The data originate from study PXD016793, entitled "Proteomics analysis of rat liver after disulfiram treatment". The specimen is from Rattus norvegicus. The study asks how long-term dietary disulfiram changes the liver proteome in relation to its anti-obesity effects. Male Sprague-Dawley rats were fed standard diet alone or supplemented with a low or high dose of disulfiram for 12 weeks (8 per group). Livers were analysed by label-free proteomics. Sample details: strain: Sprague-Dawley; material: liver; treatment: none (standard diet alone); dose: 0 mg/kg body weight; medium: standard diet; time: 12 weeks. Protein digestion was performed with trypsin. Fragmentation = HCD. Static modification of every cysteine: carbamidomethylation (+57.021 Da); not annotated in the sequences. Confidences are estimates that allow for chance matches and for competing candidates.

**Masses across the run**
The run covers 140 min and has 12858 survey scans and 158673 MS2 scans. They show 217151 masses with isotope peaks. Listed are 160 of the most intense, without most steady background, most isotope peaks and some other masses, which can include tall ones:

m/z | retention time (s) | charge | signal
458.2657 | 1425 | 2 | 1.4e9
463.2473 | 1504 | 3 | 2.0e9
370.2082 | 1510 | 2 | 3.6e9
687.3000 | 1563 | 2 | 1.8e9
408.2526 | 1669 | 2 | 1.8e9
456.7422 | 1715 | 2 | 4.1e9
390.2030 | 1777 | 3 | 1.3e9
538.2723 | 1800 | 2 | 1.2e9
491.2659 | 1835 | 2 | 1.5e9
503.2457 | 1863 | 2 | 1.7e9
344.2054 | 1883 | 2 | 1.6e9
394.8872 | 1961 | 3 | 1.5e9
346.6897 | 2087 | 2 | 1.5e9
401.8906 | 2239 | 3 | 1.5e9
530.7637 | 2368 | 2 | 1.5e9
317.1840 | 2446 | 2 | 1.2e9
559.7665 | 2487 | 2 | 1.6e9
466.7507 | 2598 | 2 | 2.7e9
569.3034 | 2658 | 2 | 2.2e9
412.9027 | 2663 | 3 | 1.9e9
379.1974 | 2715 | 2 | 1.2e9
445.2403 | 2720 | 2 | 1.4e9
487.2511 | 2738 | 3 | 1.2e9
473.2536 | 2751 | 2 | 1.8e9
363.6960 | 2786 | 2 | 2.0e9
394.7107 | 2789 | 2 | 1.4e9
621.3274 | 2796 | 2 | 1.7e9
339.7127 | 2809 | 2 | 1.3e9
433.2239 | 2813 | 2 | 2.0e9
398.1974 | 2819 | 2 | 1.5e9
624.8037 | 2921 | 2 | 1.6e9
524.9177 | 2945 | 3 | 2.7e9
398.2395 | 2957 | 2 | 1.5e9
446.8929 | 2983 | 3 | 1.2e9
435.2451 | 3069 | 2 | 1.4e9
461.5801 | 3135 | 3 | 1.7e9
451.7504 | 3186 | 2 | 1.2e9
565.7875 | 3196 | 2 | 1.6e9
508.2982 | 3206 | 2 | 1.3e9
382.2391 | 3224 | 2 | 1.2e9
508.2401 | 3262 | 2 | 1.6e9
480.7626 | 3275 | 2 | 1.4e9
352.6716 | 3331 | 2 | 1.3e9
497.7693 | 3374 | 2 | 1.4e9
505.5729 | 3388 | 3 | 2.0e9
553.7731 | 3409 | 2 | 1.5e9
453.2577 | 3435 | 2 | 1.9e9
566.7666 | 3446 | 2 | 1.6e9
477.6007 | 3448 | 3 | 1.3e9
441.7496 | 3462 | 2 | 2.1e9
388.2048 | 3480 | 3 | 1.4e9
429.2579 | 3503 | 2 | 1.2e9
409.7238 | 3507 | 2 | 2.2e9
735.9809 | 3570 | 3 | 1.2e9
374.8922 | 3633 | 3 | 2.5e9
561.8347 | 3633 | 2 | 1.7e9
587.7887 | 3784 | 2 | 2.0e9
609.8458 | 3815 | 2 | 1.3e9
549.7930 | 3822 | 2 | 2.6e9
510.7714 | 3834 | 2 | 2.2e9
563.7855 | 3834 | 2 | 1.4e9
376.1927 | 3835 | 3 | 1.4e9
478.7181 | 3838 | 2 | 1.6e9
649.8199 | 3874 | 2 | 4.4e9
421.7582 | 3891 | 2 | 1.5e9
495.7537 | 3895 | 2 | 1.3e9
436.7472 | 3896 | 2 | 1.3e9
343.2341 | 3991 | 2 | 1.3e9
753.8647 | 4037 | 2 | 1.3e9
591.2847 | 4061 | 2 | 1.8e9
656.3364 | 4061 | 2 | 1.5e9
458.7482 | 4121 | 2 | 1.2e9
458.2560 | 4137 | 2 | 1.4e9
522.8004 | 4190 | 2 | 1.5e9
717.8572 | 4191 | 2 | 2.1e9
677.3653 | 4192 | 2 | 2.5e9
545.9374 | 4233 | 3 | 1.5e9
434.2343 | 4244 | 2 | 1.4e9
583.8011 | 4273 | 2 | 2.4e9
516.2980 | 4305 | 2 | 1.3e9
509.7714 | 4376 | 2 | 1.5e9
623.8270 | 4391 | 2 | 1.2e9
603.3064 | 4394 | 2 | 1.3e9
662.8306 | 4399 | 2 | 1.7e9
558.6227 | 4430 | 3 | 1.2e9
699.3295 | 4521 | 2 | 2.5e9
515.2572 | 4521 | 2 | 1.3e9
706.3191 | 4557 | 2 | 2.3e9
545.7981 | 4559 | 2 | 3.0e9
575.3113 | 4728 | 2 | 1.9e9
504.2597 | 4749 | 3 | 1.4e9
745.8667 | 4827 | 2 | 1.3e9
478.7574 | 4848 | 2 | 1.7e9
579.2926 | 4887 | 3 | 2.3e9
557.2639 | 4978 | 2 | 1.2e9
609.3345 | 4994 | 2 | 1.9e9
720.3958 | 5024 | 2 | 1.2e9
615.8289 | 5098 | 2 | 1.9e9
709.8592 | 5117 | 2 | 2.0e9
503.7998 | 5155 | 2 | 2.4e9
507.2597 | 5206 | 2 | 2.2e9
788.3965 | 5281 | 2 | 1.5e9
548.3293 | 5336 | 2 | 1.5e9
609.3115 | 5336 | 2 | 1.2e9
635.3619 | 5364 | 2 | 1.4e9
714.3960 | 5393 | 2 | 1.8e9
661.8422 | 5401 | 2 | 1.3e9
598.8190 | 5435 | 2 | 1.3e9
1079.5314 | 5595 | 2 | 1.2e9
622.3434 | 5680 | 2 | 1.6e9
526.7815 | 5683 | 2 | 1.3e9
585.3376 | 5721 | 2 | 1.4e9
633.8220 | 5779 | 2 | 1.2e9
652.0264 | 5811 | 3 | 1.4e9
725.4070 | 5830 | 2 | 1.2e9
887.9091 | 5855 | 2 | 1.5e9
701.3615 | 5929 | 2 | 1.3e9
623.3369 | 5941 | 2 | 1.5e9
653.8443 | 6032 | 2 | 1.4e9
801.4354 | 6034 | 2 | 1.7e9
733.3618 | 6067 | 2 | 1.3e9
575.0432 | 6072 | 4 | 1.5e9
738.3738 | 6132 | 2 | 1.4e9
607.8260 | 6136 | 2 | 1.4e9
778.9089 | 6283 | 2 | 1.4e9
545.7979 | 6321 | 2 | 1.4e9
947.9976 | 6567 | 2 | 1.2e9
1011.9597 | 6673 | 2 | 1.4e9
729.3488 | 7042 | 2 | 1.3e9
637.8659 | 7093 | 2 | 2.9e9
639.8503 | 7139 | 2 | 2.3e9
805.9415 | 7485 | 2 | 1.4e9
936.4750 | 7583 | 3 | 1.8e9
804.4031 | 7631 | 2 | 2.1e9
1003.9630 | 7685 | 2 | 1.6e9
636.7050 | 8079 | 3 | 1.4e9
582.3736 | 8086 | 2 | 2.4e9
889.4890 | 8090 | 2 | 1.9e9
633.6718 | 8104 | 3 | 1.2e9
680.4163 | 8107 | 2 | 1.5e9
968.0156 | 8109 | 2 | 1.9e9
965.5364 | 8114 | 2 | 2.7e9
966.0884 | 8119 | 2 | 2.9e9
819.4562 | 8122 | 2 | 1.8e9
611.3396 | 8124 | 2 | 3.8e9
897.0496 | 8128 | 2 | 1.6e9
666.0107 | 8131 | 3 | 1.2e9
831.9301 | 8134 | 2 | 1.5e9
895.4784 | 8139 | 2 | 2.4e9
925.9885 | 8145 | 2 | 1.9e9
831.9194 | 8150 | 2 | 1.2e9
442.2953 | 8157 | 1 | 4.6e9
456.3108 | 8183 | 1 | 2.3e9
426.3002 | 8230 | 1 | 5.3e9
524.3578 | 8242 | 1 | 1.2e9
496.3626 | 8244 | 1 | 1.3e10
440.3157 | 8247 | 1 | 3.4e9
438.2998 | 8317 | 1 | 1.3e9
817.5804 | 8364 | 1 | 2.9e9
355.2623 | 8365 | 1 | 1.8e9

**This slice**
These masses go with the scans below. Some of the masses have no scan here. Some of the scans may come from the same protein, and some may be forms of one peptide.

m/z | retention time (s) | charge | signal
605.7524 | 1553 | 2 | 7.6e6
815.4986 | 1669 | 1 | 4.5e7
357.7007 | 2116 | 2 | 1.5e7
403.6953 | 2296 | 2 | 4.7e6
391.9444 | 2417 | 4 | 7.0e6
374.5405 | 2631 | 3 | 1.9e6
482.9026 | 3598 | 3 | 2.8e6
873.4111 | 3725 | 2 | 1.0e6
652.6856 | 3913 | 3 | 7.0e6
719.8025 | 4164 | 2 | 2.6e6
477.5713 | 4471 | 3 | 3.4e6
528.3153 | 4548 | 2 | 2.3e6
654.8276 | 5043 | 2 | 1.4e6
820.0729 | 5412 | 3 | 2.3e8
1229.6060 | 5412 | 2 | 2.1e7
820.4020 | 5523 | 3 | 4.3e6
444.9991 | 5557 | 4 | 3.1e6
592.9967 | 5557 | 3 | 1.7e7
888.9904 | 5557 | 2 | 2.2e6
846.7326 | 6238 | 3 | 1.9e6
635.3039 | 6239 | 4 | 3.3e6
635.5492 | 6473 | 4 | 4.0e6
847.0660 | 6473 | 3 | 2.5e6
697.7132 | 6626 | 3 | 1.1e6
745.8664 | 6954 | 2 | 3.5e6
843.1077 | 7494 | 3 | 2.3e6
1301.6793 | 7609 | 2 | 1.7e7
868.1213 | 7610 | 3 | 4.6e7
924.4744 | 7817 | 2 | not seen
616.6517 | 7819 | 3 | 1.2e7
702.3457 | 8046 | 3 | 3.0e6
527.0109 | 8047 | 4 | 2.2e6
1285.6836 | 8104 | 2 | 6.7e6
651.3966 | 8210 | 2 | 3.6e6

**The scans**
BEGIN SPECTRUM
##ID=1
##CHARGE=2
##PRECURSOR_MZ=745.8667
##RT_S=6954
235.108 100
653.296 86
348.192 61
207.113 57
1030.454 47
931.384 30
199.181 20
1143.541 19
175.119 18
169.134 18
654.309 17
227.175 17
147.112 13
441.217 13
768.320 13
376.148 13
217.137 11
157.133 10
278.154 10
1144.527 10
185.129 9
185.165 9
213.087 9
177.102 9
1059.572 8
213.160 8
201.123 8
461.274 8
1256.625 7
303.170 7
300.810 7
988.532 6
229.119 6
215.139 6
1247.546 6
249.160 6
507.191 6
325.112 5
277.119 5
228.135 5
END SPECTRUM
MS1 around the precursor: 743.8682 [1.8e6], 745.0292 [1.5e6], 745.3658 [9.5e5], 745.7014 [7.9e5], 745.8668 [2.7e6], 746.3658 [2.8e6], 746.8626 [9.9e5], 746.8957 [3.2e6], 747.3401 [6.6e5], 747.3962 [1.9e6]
Labelled peaks: 147.112 y(1), 185.165 internal IV-CO, 199.181 internal LI-CO, 207.113 a(2), 213.087 internal DP, 213.160 internal IV, 227.175 internal LI, 235.108 b(2), 278.154 y(2), 348.192 b(3), 376.148 y(6)-NH3²⁺, 441.217 y(3), 461.274 b(4), 507.191 internal PDYM, 653.296 y(5), 768.320 y(6), 931.384 y(7), 1030.454 y(8), 1143.541 y(9), 1256.625 y(10)
Peptide candidates:
* AYLIVYDPDYMK	confident
Source protein: Cytochrome P450 4A10 (Cyp4a10, P08516)

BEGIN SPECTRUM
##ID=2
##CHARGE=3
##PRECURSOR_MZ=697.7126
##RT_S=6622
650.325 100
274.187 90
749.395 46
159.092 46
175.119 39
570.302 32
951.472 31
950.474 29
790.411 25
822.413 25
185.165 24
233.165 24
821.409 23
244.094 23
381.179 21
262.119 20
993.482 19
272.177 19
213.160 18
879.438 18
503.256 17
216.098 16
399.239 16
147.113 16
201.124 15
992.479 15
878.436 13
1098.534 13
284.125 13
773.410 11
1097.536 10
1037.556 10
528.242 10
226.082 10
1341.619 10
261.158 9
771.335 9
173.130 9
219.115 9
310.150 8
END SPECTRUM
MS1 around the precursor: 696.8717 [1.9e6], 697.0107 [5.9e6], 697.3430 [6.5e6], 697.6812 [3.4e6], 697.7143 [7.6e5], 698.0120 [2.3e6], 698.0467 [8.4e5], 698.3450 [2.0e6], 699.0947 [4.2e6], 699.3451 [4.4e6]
Labelled peaks: 147.113 y(1), 159.092 immonium W, 185.165 a(2), 213.160 b(2), 399.239 b(3), 790.411 y(16)²⁺
Peptide candidates:
* VLWIPGSDHAGIATQAVVEK	probable
Source protein: Valine--tRNA ligase, mitochondrial (Vars2, Q6MG21)

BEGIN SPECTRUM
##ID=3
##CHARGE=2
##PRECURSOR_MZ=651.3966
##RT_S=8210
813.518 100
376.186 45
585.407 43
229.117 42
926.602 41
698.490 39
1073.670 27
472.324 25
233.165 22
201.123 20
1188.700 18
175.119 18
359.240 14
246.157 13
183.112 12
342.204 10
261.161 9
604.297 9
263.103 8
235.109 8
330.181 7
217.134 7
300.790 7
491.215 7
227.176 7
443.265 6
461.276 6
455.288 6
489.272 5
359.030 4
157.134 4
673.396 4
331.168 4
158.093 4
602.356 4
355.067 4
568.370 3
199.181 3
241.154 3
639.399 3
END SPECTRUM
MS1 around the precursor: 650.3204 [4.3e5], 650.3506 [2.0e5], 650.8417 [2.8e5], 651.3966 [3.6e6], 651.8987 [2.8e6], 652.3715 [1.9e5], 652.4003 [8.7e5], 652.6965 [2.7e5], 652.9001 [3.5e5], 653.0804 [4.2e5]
Labelled peaks: 158.093 y(1)-NH3, 175.119 y(1), 199.181 internal IL-CO, 201.123 a(2), 227.176 internal IL, 229.117 b(2), 233.165 internal FL-CO, 235.109 internal DF-CO, 246.157 y(2), 261.161 internal FL, 263.103 internal DF, 342.204 internal LDI, 359.240 y(3), 376.186 b(3), 455.288 y(8)-NH3²⁺, 461.276 a(4), 472.324 y(4), 489.272 b(4), 491.215 internal DFLD, 585.407 y(5), 604.297 b(5), 698.490 y(6), 813.518 y(7), 926.602 y(8), 1073.670 y(9), 1188.700 y(10)
Peptide candidates:
* LDFLDILLLAR	confident
Source protein: Cytochrome P450 4A10 (Cyp4a10, P08516)

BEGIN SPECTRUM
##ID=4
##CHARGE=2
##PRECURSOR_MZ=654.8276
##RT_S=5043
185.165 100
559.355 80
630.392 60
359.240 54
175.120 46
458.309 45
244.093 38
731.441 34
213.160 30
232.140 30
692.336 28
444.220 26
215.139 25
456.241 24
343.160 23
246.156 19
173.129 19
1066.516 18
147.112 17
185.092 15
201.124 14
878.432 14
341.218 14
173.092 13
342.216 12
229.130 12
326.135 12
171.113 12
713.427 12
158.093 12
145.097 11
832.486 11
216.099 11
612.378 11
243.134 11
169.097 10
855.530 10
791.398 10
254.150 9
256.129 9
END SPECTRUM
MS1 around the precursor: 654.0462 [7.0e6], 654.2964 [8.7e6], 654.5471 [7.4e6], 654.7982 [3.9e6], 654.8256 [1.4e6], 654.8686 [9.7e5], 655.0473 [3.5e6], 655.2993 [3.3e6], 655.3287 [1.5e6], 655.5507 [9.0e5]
Labelled peaks: 158.093 y(1)-NH3, 175.120 y(1), 215.139 a(2), 232.140 y(2), 243.134 b(2), 444.220 y(4), 692.336 y(6), 791.398 y(7), 878.432 y(8), 1066.516 y(10)
Peptide candidates:
* ELSTSVTFPDGR	confident
Source protein: Cytochrome P450 4A10 (Cyp4a10, P08516)

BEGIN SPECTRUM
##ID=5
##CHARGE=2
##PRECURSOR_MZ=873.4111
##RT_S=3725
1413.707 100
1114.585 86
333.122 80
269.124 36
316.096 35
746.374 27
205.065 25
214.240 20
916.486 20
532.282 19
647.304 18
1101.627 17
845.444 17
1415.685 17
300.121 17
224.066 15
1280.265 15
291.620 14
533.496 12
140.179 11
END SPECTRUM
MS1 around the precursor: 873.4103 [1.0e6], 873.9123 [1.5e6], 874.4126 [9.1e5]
Labelled peaks: 205.065 b(2), 269.124 b(3)-CH4SO, 300.121 internal PSD, 316.096 b(3)-NH3, 333.122 b(3), 532.282 y(4), 647.304 y(5), 746.374 y(6), 845.444 y(7), 916.486 y(8), 1114.585 y(10), 1413.707 y(13)
Peptide candidates:
* M[+15.9949]GQPSDPTAVVDQQTR	confident
Source protein: Choline dehydrogenase, mitochondrial (Chdh, Q6UPE0)

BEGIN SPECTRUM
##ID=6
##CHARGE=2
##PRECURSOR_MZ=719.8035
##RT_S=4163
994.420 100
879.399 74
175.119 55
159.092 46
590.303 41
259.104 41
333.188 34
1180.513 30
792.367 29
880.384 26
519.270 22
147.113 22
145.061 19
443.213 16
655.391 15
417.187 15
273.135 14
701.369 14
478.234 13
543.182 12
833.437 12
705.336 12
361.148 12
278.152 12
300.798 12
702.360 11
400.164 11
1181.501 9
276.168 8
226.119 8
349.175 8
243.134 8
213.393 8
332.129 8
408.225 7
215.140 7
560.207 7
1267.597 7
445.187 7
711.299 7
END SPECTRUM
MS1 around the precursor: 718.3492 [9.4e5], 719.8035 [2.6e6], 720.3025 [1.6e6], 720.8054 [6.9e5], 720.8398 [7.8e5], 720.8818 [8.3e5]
Labelled peaks: 145.061 b(2), 159.092 immonium W, 175.119 y(1), 259.104 b(3), 276.168 y(2), 333.188 y(3), 417.187 a(4), 445.187 b(4), 519.270 y(4), 543.182 b(5)-NH3, 560.207 b(5), 590.303 y(5), 705.336 y(6), 711.299 parent-NH3²⁺, 792.367 y(7), 879.399 y(8), 994.420 y(9), 1180.513 y(10)
Peptide candidates:
* SGNWDSSDAWGTR	confident
Source protein: Sorting nexin 9 (Snx9, A0A8I6A3C7)

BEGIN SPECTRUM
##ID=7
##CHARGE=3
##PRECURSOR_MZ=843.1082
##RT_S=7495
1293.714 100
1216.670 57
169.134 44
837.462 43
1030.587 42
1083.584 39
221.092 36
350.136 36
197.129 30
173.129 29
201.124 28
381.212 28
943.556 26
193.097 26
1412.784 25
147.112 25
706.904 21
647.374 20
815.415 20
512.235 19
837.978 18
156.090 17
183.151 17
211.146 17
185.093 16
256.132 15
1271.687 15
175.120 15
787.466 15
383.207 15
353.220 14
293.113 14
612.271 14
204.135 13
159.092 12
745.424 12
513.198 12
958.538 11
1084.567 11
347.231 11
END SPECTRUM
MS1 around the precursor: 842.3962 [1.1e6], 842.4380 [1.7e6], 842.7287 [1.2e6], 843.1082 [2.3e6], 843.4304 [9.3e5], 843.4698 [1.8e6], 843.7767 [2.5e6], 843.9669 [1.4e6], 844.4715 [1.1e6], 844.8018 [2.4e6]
Labelled peaks: 147.112 y(1), 193.097 a(2), 221.092 b(2), 350.136 b(3), 381.212 internal PSPV, 513.198 b(4), 612.271 b(5), 647.374 y(11)²⁺, 745.424 y(13)²⁺, 837.462 y(15)²⁺, 958.538 y(17)²⁺, 1083.584 y(9), 1293.714 y(11)
Peptide candidates:
* GYEYVLEPSPVPLPLDRPQETK	probable
Source protein: RCC1 like (Rcc1l, A0ABK0M5M7)

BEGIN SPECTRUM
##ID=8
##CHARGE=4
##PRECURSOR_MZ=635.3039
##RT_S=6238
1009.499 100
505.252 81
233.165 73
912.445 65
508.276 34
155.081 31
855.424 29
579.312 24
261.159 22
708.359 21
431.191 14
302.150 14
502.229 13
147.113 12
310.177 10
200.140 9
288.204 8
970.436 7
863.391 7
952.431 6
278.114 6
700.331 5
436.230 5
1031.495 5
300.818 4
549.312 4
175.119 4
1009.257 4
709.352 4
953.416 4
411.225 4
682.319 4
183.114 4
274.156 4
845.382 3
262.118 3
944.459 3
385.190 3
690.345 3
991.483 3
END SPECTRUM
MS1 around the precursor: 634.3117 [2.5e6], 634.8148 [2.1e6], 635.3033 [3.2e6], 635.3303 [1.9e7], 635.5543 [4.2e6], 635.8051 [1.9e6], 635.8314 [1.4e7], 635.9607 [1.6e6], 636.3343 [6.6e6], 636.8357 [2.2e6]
Labelled peaks: 175.119 y(1), 200.140 a(2), 436.230 y(3), 549.312 y(4), 944.459 y(8), 952.431 b(8)-H2O, 953.416 b(8)-NH3, 970.436 b(8), 1031.495 y(9)
Peptide candidates:
* NIFHQNDTIYNFSSNGHLFNR	probable
Source protein: Cytochrome P450 4A10 (Cyp4a10, P08516)
Likely interfering peptide: FLPGFEAPTYK (2+), giving 147.113 y(1), 261.159 b(2), 310.177 y(2), 411.225 y(3), 508.276 y(4), 579.312 y(5), 708.359 y(6), 855.424 y(7), 912.445 y(8), 1009.499 y(9)

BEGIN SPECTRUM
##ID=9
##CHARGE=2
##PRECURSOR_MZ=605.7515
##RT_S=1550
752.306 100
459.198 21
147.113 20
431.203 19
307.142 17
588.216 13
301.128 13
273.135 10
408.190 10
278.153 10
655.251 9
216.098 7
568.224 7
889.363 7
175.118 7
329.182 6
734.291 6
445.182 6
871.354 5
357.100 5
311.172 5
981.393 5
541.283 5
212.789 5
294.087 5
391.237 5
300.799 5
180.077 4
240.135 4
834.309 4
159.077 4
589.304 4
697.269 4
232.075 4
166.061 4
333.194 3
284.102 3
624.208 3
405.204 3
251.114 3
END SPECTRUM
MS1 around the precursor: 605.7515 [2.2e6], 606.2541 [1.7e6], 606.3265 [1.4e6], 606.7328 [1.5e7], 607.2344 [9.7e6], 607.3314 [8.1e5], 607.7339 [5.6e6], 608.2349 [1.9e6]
Labelled peaks: 147.113 y(1), 159.077 b(2), 273.135 internal YH-CO, 301.128 internal YH, 307.142 y(2), 408.190 y(3), 431.203 a(4), 445.182 y(7)²⁺, 459.198 b(4), 568.224 y(4), 655.251 y(5), 734.291 y(6)-H2O, 752.306 y(6), 871.354 y(7)-H2O, 889.363 y(7)
Peptide candidates:
* SAYHPSCTCK	confident
Source protein: Choline dehydrogenase, mitochondrial (Chdh, Q6UPE0)

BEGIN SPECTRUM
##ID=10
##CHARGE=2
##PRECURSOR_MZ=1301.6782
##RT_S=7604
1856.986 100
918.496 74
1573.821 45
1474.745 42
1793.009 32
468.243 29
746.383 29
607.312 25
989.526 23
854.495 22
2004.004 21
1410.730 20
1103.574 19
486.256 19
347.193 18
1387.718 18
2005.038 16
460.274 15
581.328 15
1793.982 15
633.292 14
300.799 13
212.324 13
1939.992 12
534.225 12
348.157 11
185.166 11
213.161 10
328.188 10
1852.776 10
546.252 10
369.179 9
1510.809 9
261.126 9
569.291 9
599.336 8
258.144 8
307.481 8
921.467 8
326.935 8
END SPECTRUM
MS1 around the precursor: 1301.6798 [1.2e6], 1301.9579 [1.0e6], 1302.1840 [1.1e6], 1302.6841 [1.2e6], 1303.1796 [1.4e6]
Labelled peaks: 185.166 a(2), 213.161 b(2), 258.144 y(2)-H2O, 261.126 internal IM[+15.9949], 328.188 b(3), 347.193 y(3), 348.157 internal SIM[+15.9949], 460.274 y(4), 468.243 b(5)-H2O, 486.256 b(5), 581.328 b(6)-H2O, 599.336 b(6), 607.312 y(5), 746.383 b(7), 854.495 y(8)-CH4SO, 918.496 y(8), 989.526 y(9), 1103.574 y(10), 1387.718 y(13), 1474.745 y(14), 1573.821 y(15), 1856.986 y(18), 2004.004 y(19)
Peptide candidates:
* VIDASIM[+15.9949]PSVVSGNLNAPTIM[+15.9949]IAEK	confident
Source protein: Choline dehydrogenase, mitochondrial (Chdh, Q6UPE0)

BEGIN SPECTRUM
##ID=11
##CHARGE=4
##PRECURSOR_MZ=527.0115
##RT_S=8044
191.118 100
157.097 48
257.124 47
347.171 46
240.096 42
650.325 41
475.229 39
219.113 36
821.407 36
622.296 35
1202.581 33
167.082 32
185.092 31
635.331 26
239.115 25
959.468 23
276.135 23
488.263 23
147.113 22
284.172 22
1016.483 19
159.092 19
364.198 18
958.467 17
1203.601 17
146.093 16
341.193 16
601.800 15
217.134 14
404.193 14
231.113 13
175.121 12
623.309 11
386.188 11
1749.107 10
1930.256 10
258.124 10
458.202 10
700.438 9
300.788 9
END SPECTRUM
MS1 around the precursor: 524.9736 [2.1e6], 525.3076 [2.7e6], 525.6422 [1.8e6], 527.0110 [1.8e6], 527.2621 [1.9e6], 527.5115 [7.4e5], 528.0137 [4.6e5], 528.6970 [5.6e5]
Labelled peaks: 147.113 y(1), 157.097 internal PS-CO, 159.092 immonium W, 167.082 internal PS-H2O, 185.092 internal PS, 191.118 a(2), 219.113 b(2), 257.124 internal QQ, 276.135 internal FQ, 284.172 y(2), 341.193 y(3), 347.171 b(3), 404.193 internal FQQ, 458.202 b(4)-NH3, 475.229 b(4), 488.263 y(4), 601.800 y(9)²⁺, 622.296 b(5), 635.331 y(5), 650.325 y(10)²⁺, 821.407 y(6), 958.467 y(7), 1202.581 y(9)
Peptide candidates:
* AFQQFPSPPFHWFFGHK	confident
Source protein: Cytochrome P450 4A10 (Cyp4a10, P08516)

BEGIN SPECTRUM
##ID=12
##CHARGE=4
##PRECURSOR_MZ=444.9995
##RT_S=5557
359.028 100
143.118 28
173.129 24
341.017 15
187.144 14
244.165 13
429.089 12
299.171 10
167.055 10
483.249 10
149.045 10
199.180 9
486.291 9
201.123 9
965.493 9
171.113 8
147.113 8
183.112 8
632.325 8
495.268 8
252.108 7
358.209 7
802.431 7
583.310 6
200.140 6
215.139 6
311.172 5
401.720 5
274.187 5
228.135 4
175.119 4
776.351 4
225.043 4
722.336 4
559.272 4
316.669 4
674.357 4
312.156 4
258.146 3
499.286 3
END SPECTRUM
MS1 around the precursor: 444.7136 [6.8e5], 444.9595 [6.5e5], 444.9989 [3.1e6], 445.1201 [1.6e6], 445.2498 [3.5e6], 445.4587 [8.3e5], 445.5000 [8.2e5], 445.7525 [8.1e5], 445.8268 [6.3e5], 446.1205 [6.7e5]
Labelled peaks: 143.118 a(2), 147.113 y(1), 171.113 b(2), 244.165 y(2), 299.171 b(3), 316.669 y(5)²⁺, 358.209 y(3), 401.720 y(7)²⁺, 483.249 y(8)²⁺, 495.268 y(4), 499.286 b(5), 583.310 y(10)²⁺, 632.325 y(5), 802.431 y(7), 965.493 y(8)
Peptide candidates:
* GIQVTLSIYGLHHNPK	confident
Source protein: Cytochrome P450 4A10 (Cyp4a10, P08516)

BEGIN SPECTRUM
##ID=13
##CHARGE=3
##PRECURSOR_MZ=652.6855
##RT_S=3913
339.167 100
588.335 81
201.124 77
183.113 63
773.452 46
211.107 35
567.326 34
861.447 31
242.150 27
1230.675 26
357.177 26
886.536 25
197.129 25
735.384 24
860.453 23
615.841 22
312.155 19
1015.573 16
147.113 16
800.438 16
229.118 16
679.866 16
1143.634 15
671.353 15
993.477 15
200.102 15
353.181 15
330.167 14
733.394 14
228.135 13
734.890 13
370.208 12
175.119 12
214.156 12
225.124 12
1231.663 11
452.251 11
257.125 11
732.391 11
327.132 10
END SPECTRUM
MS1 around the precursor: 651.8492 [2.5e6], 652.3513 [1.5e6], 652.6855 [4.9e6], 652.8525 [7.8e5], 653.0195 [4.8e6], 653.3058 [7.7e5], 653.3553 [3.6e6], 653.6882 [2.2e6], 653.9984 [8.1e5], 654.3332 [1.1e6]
Labelled peaks: 147.113 y(1), 201.124 a(2), 211.107 b(2)-H2O, 214.156 internal QL-CO, 228.135 internal VQ, 229.118 b(2), 242.150 internal QL, 257.125 internal QQ, 339.167 b(3)-H2O, 357.177 b(3), 370.208 internal QLQ, 452.251 b(4)-H2O, 615.841 y(13)²⁺, 671.353 y(14)-NH3²⁺, 679.866 y(14)²⁺, 734.890 y(15)-H2O²⁺, 735.384 y(15)-NH3²⁺, 773.452 y(8), 800.438 y(16)²⁺, 886.536 y(9), 1015.573 y(10), 1143.634 y(12), 1230.675 y(13)
Peptide candidates:
* Q[+0.9840]VQLQQSGAELAKPGSSVK	probable
Source protein: LOC367586 protein (LOC367586, Q5BK05)

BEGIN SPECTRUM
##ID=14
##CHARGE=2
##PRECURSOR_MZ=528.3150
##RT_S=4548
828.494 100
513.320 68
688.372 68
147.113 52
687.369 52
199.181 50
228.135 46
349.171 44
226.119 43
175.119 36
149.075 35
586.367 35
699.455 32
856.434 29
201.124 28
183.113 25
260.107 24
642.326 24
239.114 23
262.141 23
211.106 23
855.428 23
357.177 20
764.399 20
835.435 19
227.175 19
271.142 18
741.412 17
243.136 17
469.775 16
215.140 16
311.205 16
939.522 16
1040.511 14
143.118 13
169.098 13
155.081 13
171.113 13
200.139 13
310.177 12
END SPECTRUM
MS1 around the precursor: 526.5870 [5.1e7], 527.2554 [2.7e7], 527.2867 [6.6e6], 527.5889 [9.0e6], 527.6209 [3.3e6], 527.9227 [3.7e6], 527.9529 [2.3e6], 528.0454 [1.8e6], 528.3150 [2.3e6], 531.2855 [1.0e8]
Labelled peaks: 175.119 y(1), 200.139 a(2), 211.106 b(2)-NH3, 228.135 b(2), 357.177 b(3), 469.775 y(8)-H2O²⁺, 586.367 y(5), 699.455 y(6), 828.494 y(7), 939.522 y(8)-NH3
Peptide candidates:
* VQEIVQALR	confident
Source protein: Valine--tRNA ligase, mitochondrial (Vars2, Q6MG21)

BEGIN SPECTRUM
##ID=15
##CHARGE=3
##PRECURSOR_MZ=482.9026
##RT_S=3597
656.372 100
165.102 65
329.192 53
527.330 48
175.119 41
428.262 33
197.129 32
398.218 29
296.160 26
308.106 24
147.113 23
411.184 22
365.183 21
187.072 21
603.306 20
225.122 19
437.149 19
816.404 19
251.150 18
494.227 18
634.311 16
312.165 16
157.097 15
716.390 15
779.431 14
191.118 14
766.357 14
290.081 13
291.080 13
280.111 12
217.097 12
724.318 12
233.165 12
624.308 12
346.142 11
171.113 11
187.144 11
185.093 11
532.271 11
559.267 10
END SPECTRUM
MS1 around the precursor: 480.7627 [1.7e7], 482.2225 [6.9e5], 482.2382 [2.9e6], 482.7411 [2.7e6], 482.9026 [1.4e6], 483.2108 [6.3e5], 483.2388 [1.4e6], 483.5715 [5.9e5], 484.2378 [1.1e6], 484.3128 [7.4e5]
Labelled peaks: 147.113 y(1), 233.165 a(2), 398.218 b(3), 494.227 y(4), 624.308 b(5), 724.318 y(6)
Peptide candidates:
* FLHPEVTEAM[+15.9949]EK	probable
Source protein: Ubiquitin-like protein 4A (Ubl4a, B2GV38)
Likely interfering peptide: FCEVVPGR (2+), giving 175.119 y(1), 308.106 b(2), 329.192 y(3), 428.262 y(4), 437.149 b(3), 527.330 y(5), 656.372 y(6), 816.404 y(7)

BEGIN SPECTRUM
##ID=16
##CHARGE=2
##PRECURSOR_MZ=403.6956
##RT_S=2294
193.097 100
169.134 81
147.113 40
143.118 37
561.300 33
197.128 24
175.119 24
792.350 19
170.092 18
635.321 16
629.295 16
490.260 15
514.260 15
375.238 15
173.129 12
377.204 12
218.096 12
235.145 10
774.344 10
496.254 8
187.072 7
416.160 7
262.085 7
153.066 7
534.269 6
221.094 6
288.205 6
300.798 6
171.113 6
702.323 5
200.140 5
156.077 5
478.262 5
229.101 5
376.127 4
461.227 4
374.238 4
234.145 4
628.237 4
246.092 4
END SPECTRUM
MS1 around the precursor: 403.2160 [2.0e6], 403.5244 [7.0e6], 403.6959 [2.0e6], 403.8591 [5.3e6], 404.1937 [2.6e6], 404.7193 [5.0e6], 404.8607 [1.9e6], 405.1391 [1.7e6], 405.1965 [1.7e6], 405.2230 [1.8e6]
Labelled peaks: 175.119 y(1), 218.096 a(2), 246.092 b(2), 288.205 y(2), 375.238 y(3), 490.260 y(4), 561.300 y(5)
Peptide candidates:
* NMADSIR	confident
Source protein: Cytochrome P450 4A10 (Cyp4a10, P08516)

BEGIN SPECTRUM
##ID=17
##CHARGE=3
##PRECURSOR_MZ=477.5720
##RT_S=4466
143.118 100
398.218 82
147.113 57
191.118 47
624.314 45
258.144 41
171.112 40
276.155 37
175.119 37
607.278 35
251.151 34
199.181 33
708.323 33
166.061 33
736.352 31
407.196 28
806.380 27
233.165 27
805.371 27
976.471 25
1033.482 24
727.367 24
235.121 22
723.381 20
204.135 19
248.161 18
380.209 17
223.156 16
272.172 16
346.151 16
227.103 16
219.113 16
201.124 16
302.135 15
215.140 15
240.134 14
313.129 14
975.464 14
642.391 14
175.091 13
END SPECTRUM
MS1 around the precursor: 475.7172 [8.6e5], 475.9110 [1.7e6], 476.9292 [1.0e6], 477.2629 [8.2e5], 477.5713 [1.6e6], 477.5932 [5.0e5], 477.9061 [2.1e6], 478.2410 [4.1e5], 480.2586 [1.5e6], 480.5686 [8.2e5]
Compared with scan 15, the neutral mass is about 15.99 Da lighter. The peaks in common include that scan's b(3), b(5) and y(1). Moved by the same mass: that scan's y(6) to 708.323.
Labelled peaks: 147.113 y(1), 233.165 a(2), 258.144 y(2)-H2O, 276.155 y(2), 302.135 internal TEA, 346.151 y(6)-NH3²⁺, 380.209 b(3)-H2O, 398.218 b(3), 407.196 y(3), 607.278 y(5), 624.314 b(5), 708.323 y(6), 723.381 b(6), 1033.482 y(9)
Peptide candidates:
* FLHPEVTEAMEK	confident
Source protein: Ubiquitin-like protein 4A (Ubl4a, B2GV38)

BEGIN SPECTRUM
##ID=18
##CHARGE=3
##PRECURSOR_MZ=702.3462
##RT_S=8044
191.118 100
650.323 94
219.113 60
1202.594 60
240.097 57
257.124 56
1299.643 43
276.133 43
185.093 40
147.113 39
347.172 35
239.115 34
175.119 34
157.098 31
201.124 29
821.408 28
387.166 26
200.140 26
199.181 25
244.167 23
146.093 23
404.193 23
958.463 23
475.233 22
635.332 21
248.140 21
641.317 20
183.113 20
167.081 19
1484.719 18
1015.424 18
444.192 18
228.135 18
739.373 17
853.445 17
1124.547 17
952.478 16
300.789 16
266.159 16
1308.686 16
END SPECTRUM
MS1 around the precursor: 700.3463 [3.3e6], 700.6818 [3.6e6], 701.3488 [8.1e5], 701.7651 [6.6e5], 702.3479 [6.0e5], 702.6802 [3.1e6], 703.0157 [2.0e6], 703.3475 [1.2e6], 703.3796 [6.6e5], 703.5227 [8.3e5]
Same neutral mass as scan 11, in a different charge state and at about the same time. Shared peaks include that scan's b(3), b(4), y(1), y(5), y(6), y(7), y(9) and y(10)²⁺.
Labelled peaks: 147.113 y(1), 157.098 internal PS-CO, 167.081 internal PS-H2O, 185.093 internal PS, 191.118 a(2), 219.113 b(2), 248.140 internal FQ-CO, 257.124 internal QQ, 276.133 internal FQ, 347.172 b(3), 404.193 internal FQQ, 475.233 b(4), 635.332 y(5), 650.323 y(10)²⁺, 821.408 y(6), 958.463 y(7), 1202.594 y(9), 1299.643 y(10)
Peptide candidates:
* AFQQFPSPPFHWFFGHK	confident
Source protein: Cytochrome P450 4A10 (Cyp4a10, P08516)

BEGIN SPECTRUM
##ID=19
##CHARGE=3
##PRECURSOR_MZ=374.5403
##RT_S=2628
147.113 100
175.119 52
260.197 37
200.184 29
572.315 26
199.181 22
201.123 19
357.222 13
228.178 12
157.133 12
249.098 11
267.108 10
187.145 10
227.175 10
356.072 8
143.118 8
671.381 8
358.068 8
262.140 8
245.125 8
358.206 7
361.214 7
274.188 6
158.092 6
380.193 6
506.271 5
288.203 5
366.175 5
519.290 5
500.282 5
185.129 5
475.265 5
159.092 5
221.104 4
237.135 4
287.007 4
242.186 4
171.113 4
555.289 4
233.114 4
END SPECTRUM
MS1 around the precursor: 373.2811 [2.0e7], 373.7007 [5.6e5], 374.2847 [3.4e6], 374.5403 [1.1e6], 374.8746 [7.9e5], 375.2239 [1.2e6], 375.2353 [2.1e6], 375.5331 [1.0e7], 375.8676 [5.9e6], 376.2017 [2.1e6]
Labelled peaks: 157.133 a(2), 158.092 y(1)-NH3, 175.119 y(1), 185.129 b(2), 274.188 y(2), 366.175 internal EHV, 380.193 internal LEH, 475.265 y(4), 555.289 y(5)-NH3, 572.315 y(5), 671.381 y(6)
Peptide candidates:
* ALEHVPNSVR	confident
Source protein: Pre-mRNA-processing factor 6 (Prpf6, A1A5S1)

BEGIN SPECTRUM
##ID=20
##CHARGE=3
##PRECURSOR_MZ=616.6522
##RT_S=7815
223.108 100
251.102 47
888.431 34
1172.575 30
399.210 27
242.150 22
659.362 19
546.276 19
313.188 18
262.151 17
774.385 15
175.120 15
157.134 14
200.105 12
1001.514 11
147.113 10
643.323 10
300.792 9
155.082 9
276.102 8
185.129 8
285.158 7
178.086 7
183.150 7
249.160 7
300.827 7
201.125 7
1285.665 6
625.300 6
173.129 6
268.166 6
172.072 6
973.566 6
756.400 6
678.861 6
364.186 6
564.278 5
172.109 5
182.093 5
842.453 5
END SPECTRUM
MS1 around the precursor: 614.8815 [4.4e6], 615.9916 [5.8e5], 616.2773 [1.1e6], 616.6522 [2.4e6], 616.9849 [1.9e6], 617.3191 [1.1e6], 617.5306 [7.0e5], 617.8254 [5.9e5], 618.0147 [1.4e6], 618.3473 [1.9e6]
Labelled peaks: 157.134 internal AI-CO, 172.072 internal GN, 175.120 y(1), 185.129 internal AI, 200.105 y(3)²⁺, 223.108 a(2), 242.150 internal IQ, 251.102 b(2), 262.151 y(2), 285.158 internal IGN, 313.188 internal IQA, 364.186 b(3), 399.210 y(3), 546.276 y(4), 659.362 y(5), 678.861 y(12)²⁺, 774.385 y(6), 888.431 y(7), 1001.514 y(8), 1172.575 y(10), 1285.665 y(11)
Peptide candidates:
* SYIQAIGNLNDLFHSR	confident
Source protein: Cytochrome P450 4A10 (Cyp4a10, P08516)

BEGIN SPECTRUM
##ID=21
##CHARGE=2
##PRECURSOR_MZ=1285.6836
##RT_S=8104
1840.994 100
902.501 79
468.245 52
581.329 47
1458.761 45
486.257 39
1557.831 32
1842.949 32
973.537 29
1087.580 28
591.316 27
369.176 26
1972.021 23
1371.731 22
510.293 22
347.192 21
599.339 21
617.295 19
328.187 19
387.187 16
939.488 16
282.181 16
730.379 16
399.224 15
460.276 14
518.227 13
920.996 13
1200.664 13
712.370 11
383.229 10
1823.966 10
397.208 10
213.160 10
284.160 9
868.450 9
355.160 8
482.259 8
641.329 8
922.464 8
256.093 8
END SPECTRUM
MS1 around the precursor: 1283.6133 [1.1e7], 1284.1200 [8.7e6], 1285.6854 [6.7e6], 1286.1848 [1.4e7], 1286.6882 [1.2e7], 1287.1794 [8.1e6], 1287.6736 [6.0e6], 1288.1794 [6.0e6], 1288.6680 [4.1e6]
Against scan 10, the neutral mass is about 31.99 Da lighter. Shared peaks include scan 10's b(2), b(3), b(5), b(6), y(3) and y(4). Shifted by that mass: scan 10's y(19) to 1972.021.
Labelled peaks: 213.160 b(2), 284.160 internal PSV, 328.187 b(3), 347.192 y(3), 383.229 internal PSVV, 387.187 internal IDAS, 399.224 b(4), 460.276 y(4), 468.245 b(5)-H2O, 486.257 b(5), 581.329 b(6)-H2O, 591.316 y(5), 599.339 b(6), 712.370 b(7)-H2O, 730.379 b(7), 902.501 y(8), 920.996 y(18)²⁺, 973.537 y(9), 1087.580 y(10), 1200.664 y(11), 1371.731 y(13), 1458.761 y(14), 1557.831 y(15), 1823.966 y(18)-NH3, 1840.994 y(18), 1972.021 y(19)
Peptide candidates:
* VIDASIMPSVVSGNLNAPTIMIAEK	confident
Source protein: Choline dehydrogenase, mitochondrial (Chdh, Q6UPE0)

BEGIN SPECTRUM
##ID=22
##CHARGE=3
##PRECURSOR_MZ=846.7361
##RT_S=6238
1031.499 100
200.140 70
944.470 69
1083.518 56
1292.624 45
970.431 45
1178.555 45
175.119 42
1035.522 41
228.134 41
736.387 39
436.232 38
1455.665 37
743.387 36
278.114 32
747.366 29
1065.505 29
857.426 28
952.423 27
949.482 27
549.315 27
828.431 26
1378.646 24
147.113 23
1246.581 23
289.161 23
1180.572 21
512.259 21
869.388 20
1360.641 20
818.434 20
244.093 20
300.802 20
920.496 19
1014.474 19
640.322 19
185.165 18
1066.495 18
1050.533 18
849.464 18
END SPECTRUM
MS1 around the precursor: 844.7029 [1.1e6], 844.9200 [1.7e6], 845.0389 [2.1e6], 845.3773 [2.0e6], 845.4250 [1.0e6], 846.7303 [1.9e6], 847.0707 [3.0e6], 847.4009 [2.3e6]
Same neutral mass as scan 8, at another charge and at about the same time. Shared peaks include scan 8's b(8), y(1), y(3), y(4), y(8) and y(9).
Labelled peaks: 175.119 y(1), 200.140 a(2), 228.134 b(2), 278.114 internal YN, 289.161 y(2), 436.232 y(3), 512.259 b(4), 549.315 y(4), 640.322 b(5), 743.387 y(6), 857.426 y(7), 869.388 b(7), 944.470 y(8), 952.423 b(8)-H2O, 970.431 b(8), 1014.474 y(9)-NH3, 1031.499 y(9), 1065.505 b(9)-H2O, 1066.495 b(9)-NH3, 1083.518 b(9), 1178.555 y(10), 1246.581 b(10), 1292.624 y(11), 1360.641 b(11), 1455.665 y(12)
Peptide candidates:
* NIFHQNDTIYNFSSNGHLFNR	confident
Source protein: Cytochrome P450 4A10 (Cyp4a10, P08516)

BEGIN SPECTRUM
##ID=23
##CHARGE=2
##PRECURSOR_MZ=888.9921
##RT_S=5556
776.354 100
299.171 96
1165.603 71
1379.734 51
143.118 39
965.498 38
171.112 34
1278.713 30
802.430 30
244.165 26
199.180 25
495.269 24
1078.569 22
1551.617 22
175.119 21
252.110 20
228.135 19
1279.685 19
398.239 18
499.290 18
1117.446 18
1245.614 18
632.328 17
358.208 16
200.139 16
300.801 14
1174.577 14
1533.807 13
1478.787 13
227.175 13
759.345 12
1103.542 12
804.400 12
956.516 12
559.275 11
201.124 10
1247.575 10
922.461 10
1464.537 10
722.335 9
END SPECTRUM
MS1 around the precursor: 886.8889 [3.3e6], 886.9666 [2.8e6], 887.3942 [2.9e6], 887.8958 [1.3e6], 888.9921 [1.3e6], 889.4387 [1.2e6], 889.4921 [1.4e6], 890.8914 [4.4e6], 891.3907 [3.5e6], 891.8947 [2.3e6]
The same neutral mass as scan 12, in a different charge state and at about the same time. Recurring here: scan 12's b(3), b(5), y(2), y(3), y(4), y(5), y(7) and y(8).
Labelled peaks: 143.118 a(2), 171.112 b(2), 200.139 internal QV-CO, 201.124 internal VT, 228.135 internal QV, 244.165 y(2), 252.110 internal HN, 299.171 b(3), 358.208 y(3), 398.239 b(4), 495.269 y(4), 499.290 b(5), 632.328 y(5), 802.430 y(7), 965.498 y(8), 1078.569 y(9), 1165.603 y(10), 1278.713 y(11), 1379.734 y(12), 1478.787 y(13), 1533.807 b(14)
Peptide candidates:
* GIQVTLSIYGLHHNPK	confident
Source protein: Cytochrome P450 4A10 (Cyp4a10, P08516)

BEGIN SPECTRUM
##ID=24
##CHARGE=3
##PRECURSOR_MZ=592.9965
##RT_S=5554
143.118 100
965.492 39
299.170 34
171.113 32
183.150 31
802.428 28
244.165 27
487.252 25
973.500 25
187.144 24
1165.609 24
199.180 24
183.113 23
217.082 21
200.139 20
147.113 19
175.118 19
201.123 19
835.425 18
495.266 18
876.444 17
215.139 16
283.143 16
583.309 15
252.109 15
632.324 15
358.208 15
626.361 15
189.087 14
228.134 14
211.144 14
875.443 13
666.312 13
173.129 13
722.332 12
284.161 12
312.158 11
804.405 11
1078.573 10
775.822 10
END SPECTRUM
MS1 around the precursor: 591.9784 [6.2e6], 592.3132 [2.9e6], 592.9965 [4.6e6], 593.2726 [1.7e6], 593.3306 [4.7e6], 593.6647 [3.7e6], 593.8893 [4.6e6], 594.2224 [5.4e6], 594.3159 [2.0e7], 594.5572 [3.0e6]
Same neutral mass as scan 12, at another charge and at about the same time. Shared peaks include scan 12's y(1), y(2), y(3), y(4), y(5), y(7), y(8) and y(10)²⁺.
Labelled peaks: 143.118 a(2), 147.113 y(1), 171.113 b(2), 173.129 internal VT-CO, 183.113 internal VT-H2O, 187.144 internal TL-CO, 200.139 internal QV-CO, 201.123 internal VT, 215.139 internal TL, 228.134 internal QV, 244.165 y(2), 252.109 internal HN, 299.170 b(3), 358.208 y(3), 495.266 y(4), 583.309 y(10)²⁺, 632.324 y(5), 802.428 y(7), 965.492 y(8), 1078.573 y(9), 1165.609 y(10)
Peptide candidates:
* GIQVTLSIYGLHHNPK	confident
Source protein: Cytochrome P450 4A10 (Cyp4a10, P08516)

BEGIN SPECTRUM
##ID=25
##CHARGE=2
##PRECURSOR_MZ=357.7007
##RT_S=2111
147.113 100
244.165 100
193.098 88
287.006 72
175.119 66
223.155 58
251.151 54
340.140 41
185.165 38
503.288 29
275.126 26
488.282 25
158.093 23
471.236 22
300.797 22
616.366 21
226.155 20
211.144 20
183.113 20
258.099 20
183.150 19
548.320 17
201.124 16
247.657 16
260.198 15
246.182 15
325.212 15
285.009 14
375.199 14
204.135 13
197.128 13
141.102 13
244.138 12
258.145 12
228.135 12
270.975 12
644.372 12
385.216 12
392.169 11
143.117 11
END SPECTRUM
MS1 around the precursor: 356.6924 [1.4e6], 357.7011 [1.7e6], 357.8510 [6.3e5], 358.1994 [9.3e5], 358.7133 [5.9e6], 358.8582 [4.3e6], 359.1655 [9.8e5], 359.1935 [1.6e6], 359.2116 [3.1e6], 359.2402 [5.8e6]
Labelled peaks: 147.113 y(1), 183.150 a(2), 204.135 y(2), 211.144 b(2)
Peptide candidates:
* LPGWGGK	likely
Source protein: Alsin (Als2, P0C5Y8), if the peptide is right

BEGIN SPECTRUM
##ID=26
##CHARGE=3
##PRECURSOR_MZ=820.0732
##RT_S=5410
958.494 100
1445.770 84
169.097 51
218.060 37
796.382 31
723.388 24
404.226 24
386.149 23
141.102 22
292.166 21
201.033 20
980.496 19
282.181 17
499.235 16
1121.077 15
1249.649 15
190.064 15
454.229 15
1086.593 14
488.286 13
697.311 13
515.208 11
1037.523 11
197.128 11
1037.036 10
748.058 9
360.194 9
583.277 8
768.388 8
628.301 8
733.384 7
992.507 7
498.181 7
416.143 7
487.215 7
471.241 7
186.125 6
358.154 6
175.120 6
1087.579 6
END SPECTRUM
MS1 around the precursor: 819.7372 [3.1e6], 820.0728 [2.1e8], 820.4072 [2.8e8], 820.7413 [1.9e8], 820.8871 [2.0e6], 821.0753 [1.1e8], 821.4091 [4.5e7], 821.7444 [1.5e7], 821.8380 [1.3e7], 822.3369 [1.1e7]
Labelled peaks: 141.102 internal PA-CO, 169.097 internal PA, 175.120 y(1), 190.064 a(2), 197.128 internal VP, 218.060 b(2), 282.181 internal PAL, 292.166 internal YK, 358.154 a(4), 360.194 internal PVY, 386.149 b(4), 404.226 y(3), 416.143 internal GDEN, 454.229 internal PALGD, 471.241 y(8)-NH3²⁺, 488.286 internal PVYK, 499.235 b(5), 583.277 internal PALGDE, 723.388 y(12)²⁺, 733.384 y(6), 958.494 y(8), 980.496 y(17)²⁺, 1037.036 y(18)²⁺, 1086.593 y(9), 1121.077 y(20)²⁺, 1249.649 y(10), 1445.770 y(12)
Peptide candidates:
* GCPALGDENVPVYKPQTLDTQR	probable
Source protein: Choline dehydrogenase, mitochondrial (Chdh, Q6UPE0)

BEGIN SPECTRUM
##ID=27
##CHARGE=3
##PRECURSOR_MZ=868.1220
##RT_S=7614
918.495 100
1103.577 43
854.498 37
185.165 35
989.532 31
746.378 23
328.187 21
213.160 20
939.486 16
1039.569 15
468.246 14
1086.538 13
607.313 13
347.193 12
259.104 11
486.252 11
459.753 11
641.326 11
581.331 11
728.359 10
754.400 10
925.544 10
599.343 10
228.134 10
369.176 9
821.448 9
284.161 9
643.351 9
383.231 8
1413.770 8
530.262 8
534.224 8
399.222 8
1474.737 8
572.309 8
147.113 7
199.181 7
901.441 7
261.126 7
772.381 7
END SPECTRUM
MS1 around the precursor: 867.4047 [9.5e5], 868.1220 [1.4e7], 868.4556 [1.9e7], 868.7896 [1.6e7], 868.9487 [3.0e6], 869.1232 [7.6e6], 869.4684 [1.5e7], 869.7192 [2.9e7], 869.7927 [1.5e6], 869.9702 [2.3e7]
The same neutral mass as scan 10, at another charge and at about the same time. Shared peaks include that scan's b(5), b(6), b(7), y(3), y(5), y(8), y(9) and y(10).
Labelled peaks: 147.113 y(1), 185.165 a(2), 213.160 b(2), 228.134 internal NL, 259.104 internal SGN, 261.126 internal IM[+15.9949], 284.161 internal PSV, 328.187 b(3), 347.193 y(3), 383.231 internal PSVV, 399.222 b(4), 459.753 y(8)²⁺, 468.246 b(5)-H2O, 486.252 b(5), 572.309 internal PTIM[+15.9949]I, 581.331 b(6)-H2O, 599.343 b(6), 607.313 y(5), 643.351 internal PTIM[+15.9949]IA, 728.359 b(7)-H2O, 746.378 b(7), 821.448 y(7), 854.498 y(8)-CH4SO, 918.495 y(8), 989.532 y(9), 1086.538 y(10)-NH3, 1103.577 y(10)
Peptide candidates:
* VIDASIM[+15.9949]PSVVSGNLNAPTIM[+15.9949]IAEK	confident
Source protein: Choline dehydrogenase, mitochondrial (Chdh, Q6UPE0)

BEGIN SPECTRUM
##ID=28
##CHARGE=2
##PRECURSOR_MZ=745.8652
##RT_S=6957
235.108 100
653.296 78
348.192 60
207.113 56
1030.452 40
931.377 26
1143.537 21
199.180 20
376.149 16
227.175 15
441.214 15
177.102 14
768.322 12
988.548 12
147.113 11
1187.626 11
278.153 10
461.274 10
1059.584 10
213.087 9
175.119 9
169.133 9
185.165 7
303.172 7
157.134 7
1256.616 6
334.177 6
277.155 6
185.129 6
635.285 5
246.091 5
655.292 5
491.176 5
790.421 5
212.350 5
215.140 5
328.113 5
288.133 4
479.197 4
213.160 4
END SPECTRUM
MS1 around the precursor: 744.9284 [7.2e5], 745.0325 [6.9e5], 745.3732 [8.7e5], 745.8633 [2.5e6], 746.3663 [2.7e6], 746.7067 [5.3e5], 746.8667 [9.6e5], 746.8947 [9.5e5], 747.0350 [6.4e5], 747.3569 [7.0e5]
The same precursor as scan 1 and at about the same time. Recurring here: that scan's y(2), y(3), y(5), y(6), y(7), y(8), y(9) and y(10).
Labelled peaks: 147.113 y(1), 185.165 internal IV-CO, 199.180 internal LI-CO, 207.113 a(2), 213.087 internal DP, 213.160 internal IV, 227.175 internal LI, 235.108 b(2), 277.155 internal YL, 278.153 y(2), 328.113 internal DPD, 348.192 b(3), 376.149 y(6)-NH3²⁺, 441.214 y(3), 461.274 b(4), 491.176 internal YDPD, 635.285 y(5)-H2O, 653.296 y(5), 768.322 y(6), 931.377 y(7), 1030.452 y(8), 1143.537 y(9), 1256.616 y(10)
Peptide candidates:
* AYLIVYDPDYMK	confident
Source protein: Cytochrome P450 4A10 (Cyp4a10, P08516)

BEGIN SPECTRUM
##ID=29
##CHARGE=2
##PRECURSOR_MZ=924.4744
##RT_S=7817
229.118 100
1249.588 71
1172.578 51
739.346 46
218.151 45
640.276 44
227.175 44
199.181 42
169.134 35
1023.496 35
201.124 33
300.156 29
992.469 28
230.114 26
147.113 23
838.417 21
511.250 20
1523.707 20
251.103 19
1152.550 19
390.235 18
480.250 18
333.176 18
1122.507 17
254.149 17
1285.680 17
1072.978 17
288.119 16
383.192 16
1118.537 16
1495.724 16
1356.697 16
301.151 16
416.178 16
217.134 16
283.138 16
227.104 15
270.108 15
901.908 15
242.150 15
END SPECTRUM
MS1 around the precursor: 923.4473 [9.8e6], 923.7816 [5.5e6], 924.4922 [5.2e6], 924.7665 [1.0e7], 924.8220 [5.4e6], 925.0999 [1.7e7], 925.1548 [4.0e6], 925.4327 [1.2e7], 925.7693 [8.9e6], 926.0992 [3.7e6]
The same neutral mass as scan 20, at another charge and at about the same time. Shared peaks include scan 20's b(2), y(10) and y(11).
Labelled peaks: 251.103 b(2), 1172.578 y(10), 1285.680 y(11), 1356.697 y(12)
Peptide candidates:
* SYIQAIGNLNDLFHSR	probable
Source protein: Cytochrome P450 4A10 (Cyp4a10, P08516)

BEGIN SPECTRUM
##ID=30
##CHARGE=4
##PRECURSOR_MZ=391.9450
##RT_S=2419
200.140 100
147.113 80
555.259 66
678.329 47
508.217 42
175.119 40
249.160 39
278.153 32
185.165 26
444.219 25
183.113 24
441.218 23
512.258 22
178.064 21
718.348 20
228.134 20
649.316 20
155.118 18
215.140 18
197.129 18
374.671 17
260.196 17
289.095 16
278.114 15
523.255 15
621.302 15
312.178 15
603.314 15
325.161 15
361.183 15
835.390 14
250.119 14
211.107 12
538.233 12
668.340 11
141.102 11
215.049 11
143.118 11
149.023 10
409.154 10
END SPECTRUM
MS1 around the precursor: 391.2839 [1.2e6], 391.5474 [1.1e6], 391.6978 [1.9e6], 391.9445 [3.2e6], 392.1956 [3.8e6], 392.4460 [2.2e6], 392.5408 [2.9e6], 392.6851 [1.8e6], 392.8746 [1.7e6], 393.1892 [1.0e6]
Labelled peaks: 147.113 y(1), 260.196 y(2), 603.314 y(11)²⁺
Peptide candidates:
* ACQLAHDHTDGVIK	possible
Source protein: Cytochrome P450 4A10 (Cyp4a10, P08516), if the peptide is right

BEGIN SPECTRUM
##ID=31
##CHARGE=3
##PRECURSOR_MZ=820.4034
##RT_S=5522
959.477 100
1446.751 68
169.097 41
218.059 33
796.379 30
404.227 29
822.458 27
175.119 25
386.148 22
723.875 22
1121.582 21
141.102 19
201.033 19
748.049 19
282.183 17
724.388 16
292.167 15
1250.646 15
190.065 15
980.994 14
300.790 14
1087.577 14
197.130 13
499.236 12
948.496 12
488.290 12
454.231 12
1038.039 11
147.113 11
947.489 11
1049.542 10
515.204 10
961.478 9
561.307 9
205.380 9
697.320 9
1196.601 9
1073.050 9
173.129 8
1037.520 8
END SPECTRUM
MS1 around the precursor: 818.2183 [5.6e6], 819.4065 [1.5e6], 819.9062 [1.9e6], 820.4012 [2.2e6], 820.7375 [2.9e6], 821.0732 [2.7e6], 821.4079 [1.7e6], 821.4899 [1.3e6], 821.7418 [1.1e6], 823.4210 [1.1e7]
Compared with scan 26, the neutral mass is about 0.99 Da heavier. Recurring here: scan 26's b(2), b(4), b(5), y(1) and y(3). Shifted by that mass, divided by the ion's charge: scan 26's y(8) to 959.477, y(9) to 1087.577, y(10) to 1250.646, y(12) to 1446.751, y(12)²⁺ to 723.875.
Labelled peaks: 141.102 internal PA-CO, 169.097 internal PA, 175.119 y(1), 190.065 a(2), 197.130 internal VP, 218.059 b(2), 282.183 internal PAL, 292.167 internal YK, 386.148 b(4), 404.227 y(3), 454.231 internal PALGD, 488.290 internal PVYK, 499.236 b(5), 723.875 y(12)²⁺, 748.049 y(20)³⁺, 959.477 y(8), 980.994 y(17)²⁺, 1037.520 y(18)²⁺, 1073.050 y(19)²⁺, 1087.577 y(9), 1121.582 y(20)²⁺, 1250.646 y(10), 1446.751 y(12)
Peptide candidates:
* GCPALGDENVPVYKPQ[+0.9840]TLDTQR	likely
Source protein: Choline dehydrogenase, mitochondrial (Chdh, Q6UPE0), if the peptide is right

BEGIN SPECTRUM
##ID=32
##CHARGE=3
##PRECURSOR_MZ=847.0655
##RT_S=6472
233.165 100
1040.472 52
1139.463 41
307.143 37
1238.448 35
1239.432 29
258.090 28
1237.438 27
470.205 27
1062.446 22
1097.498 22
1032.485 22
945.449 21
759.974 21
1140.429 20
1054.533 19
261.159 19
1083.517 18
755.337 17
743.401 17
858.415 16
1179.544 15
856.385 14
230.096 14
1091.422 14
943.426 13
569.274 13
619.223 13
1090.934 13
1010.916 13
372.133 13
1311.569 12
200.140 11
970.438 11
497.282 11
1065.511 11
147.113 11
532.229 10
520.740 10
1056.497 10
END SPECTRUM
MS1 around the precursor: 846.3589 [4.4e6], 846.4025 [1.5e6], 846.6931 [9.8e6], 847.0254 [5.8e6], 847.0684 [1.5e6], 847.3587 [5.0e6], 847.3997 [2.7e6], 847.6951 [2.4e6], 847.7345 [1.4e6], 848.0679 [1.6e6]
Relative to scan 8, this peptide measures about 0.99 Da heavier. The peaks in common include that scan's b(8). Moved by the same mass: that scan's y(8) to 945.449, y(9) to 1032.485.
Labelled peaks: 200.140 a(2), 743.401 y(6), 858.415 y(7), 945.449 y(8), 970.438 b(8), 1032.485 y(9), 1065.511 b(9)-H2O, 1083.517 b(9), 1179.544 y(10)
Peptide candidates:
* NIFHQNDTIYNFSSN[+0.9840]GHLFNR	probable
Source protein: Cytochrome P450 4A10 (Cyp4a10, P08516)

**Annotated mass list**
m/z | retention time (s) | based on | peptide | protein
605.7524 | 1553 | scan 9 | SAYHPSCTCK | Chdh
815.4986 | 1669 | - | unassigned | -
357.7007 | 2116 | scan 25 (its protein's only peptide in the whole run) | LPGWGGK (uncertain) | Als2, if the peptide is right (rests on one peptide)
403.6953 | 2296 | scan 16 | NMADSIR | Cyp4a10
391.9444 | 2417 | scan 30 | ACQLAHDHTDGVIK (uncertain) | Cyp4a10, if the peptide is right
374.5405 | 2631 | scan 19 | ALEHVPNSVR | Prpf6
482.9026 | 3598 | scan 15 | FLHPEVTEAM[+15.9949]EK | Ubl4a
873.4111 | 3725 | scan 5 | M[+15.9949]GQPSDPTAVVDQQTR | Chdh
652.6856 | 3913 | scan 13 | Q[+0.9840]VQLQQSGAELAKPGSSVK | LOC367586 protein (Q5BK05)
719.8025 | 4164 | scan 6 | SGNWDSSDAWGTR | Snx9
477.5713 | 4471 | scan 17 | FLHPEVTEAMEK | Ubl4a
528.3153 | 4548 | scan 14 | VQEIVQALR | Vars2
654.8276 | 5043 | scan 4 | ELSTSVTFPDGR | Cyp4a10
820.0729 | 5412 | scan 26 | GCPALGDENVPVYKPQTLDTQR | Chdh
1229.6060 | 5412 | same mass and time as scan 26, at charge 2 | GCPALGDENVPVYKPQTLDTQR | Chdh
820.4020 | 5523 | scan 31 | GCPALGDENVPVYKPQ[+0.9840]TLDTQR (uncertain) | Chdh, if the peptide is right
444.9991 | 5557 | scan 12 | GIQVTLSIYGLHHNPK | Cyp4a10
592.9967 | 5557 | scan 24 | GIQVTLSIYGLHHNPK | Cyp4a10
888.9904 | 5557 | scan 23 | GIQVTLSIYGLHHNPK | Cyp4a10
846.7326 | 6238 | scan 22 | NIFHQNDTIYNFSSNGHLFNR | Cyp4a10
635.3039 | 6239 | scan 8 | NIFHQNDTIYNFSSNGHLFNR | Cyp4a10
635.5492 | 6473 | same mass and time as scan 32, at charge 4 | NIFHQNDTIYNFSSN[+0.9840]GHLFNR | Cyp4a10
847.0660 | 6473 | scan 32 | NIFHQNDTIYNFSSN[+0.9840]GHLFNR | Cyp4a10
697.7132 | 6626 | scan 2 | VLWIPGSDHAGIATQAVVEK | Vars2
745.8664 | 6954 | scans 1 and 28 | AYLIVYDPDYMK | Cyp4a10
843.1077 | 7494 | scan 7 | GYEYVLEPSPVPLPLDRPQETK | Rcc1l
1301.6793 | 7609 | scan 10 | VIDASIM[+15.9949]PSVVSGNLNAPTIM[+15.9949]IAEK | Chdh
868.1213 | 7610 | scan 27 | VIDASIM[+15.9949]PSVVSGNLNAPTIM[+15.9949]IAEK | Chdh
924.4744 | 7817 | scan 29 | SYIQAIGNLNDLFHSR | Cyp4a10
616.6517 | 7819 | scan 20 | SYIQAIGNLNDLFHSR | Cyp4a10
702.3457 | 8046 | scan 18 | AFQQFPSPPFHWFFGHK | Cyp4a10
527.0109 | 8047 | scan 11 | AFQQFPSPPFHWFFGHK | Cyp4a10
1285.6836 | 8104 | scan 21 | VIDASIMPSVVSGNLNAPTIMIAEK | Chdh
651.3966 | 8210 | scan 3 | LDFLDILLLAR | Cyp4a10

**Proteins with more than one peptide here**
- Scans 1, 3, 4, 8, 11, 12, 16, 18, 20, 22, 23, 24, 28, 29 and 32: 8 peptides of Cytochrome P450 4A10 (Cyp4a10, P08516). These scans cover residues 47-63, 94-105, 160-166, 215-230, 233-253, 288-298, 391-402 and 407-422 of its 509 residues. Scan 30 may belong here too.
- Scans 2 and 14: 2 peptides of Valine--tRNA ligase, mitochondrial (Vars2, Q6MG21). These scans cover residues 177-196 and 912-920 of its 1065 residues.
- Scans 5, 9, 10, 21, 26 and 27: 4 peptides of Choline dehydrogenase, mitochondrial (Chdh, Q6UPE0). These scans cover residues 513-538, 547-571 and 578-599 of its 599 residues. Scan 31 may belong here too.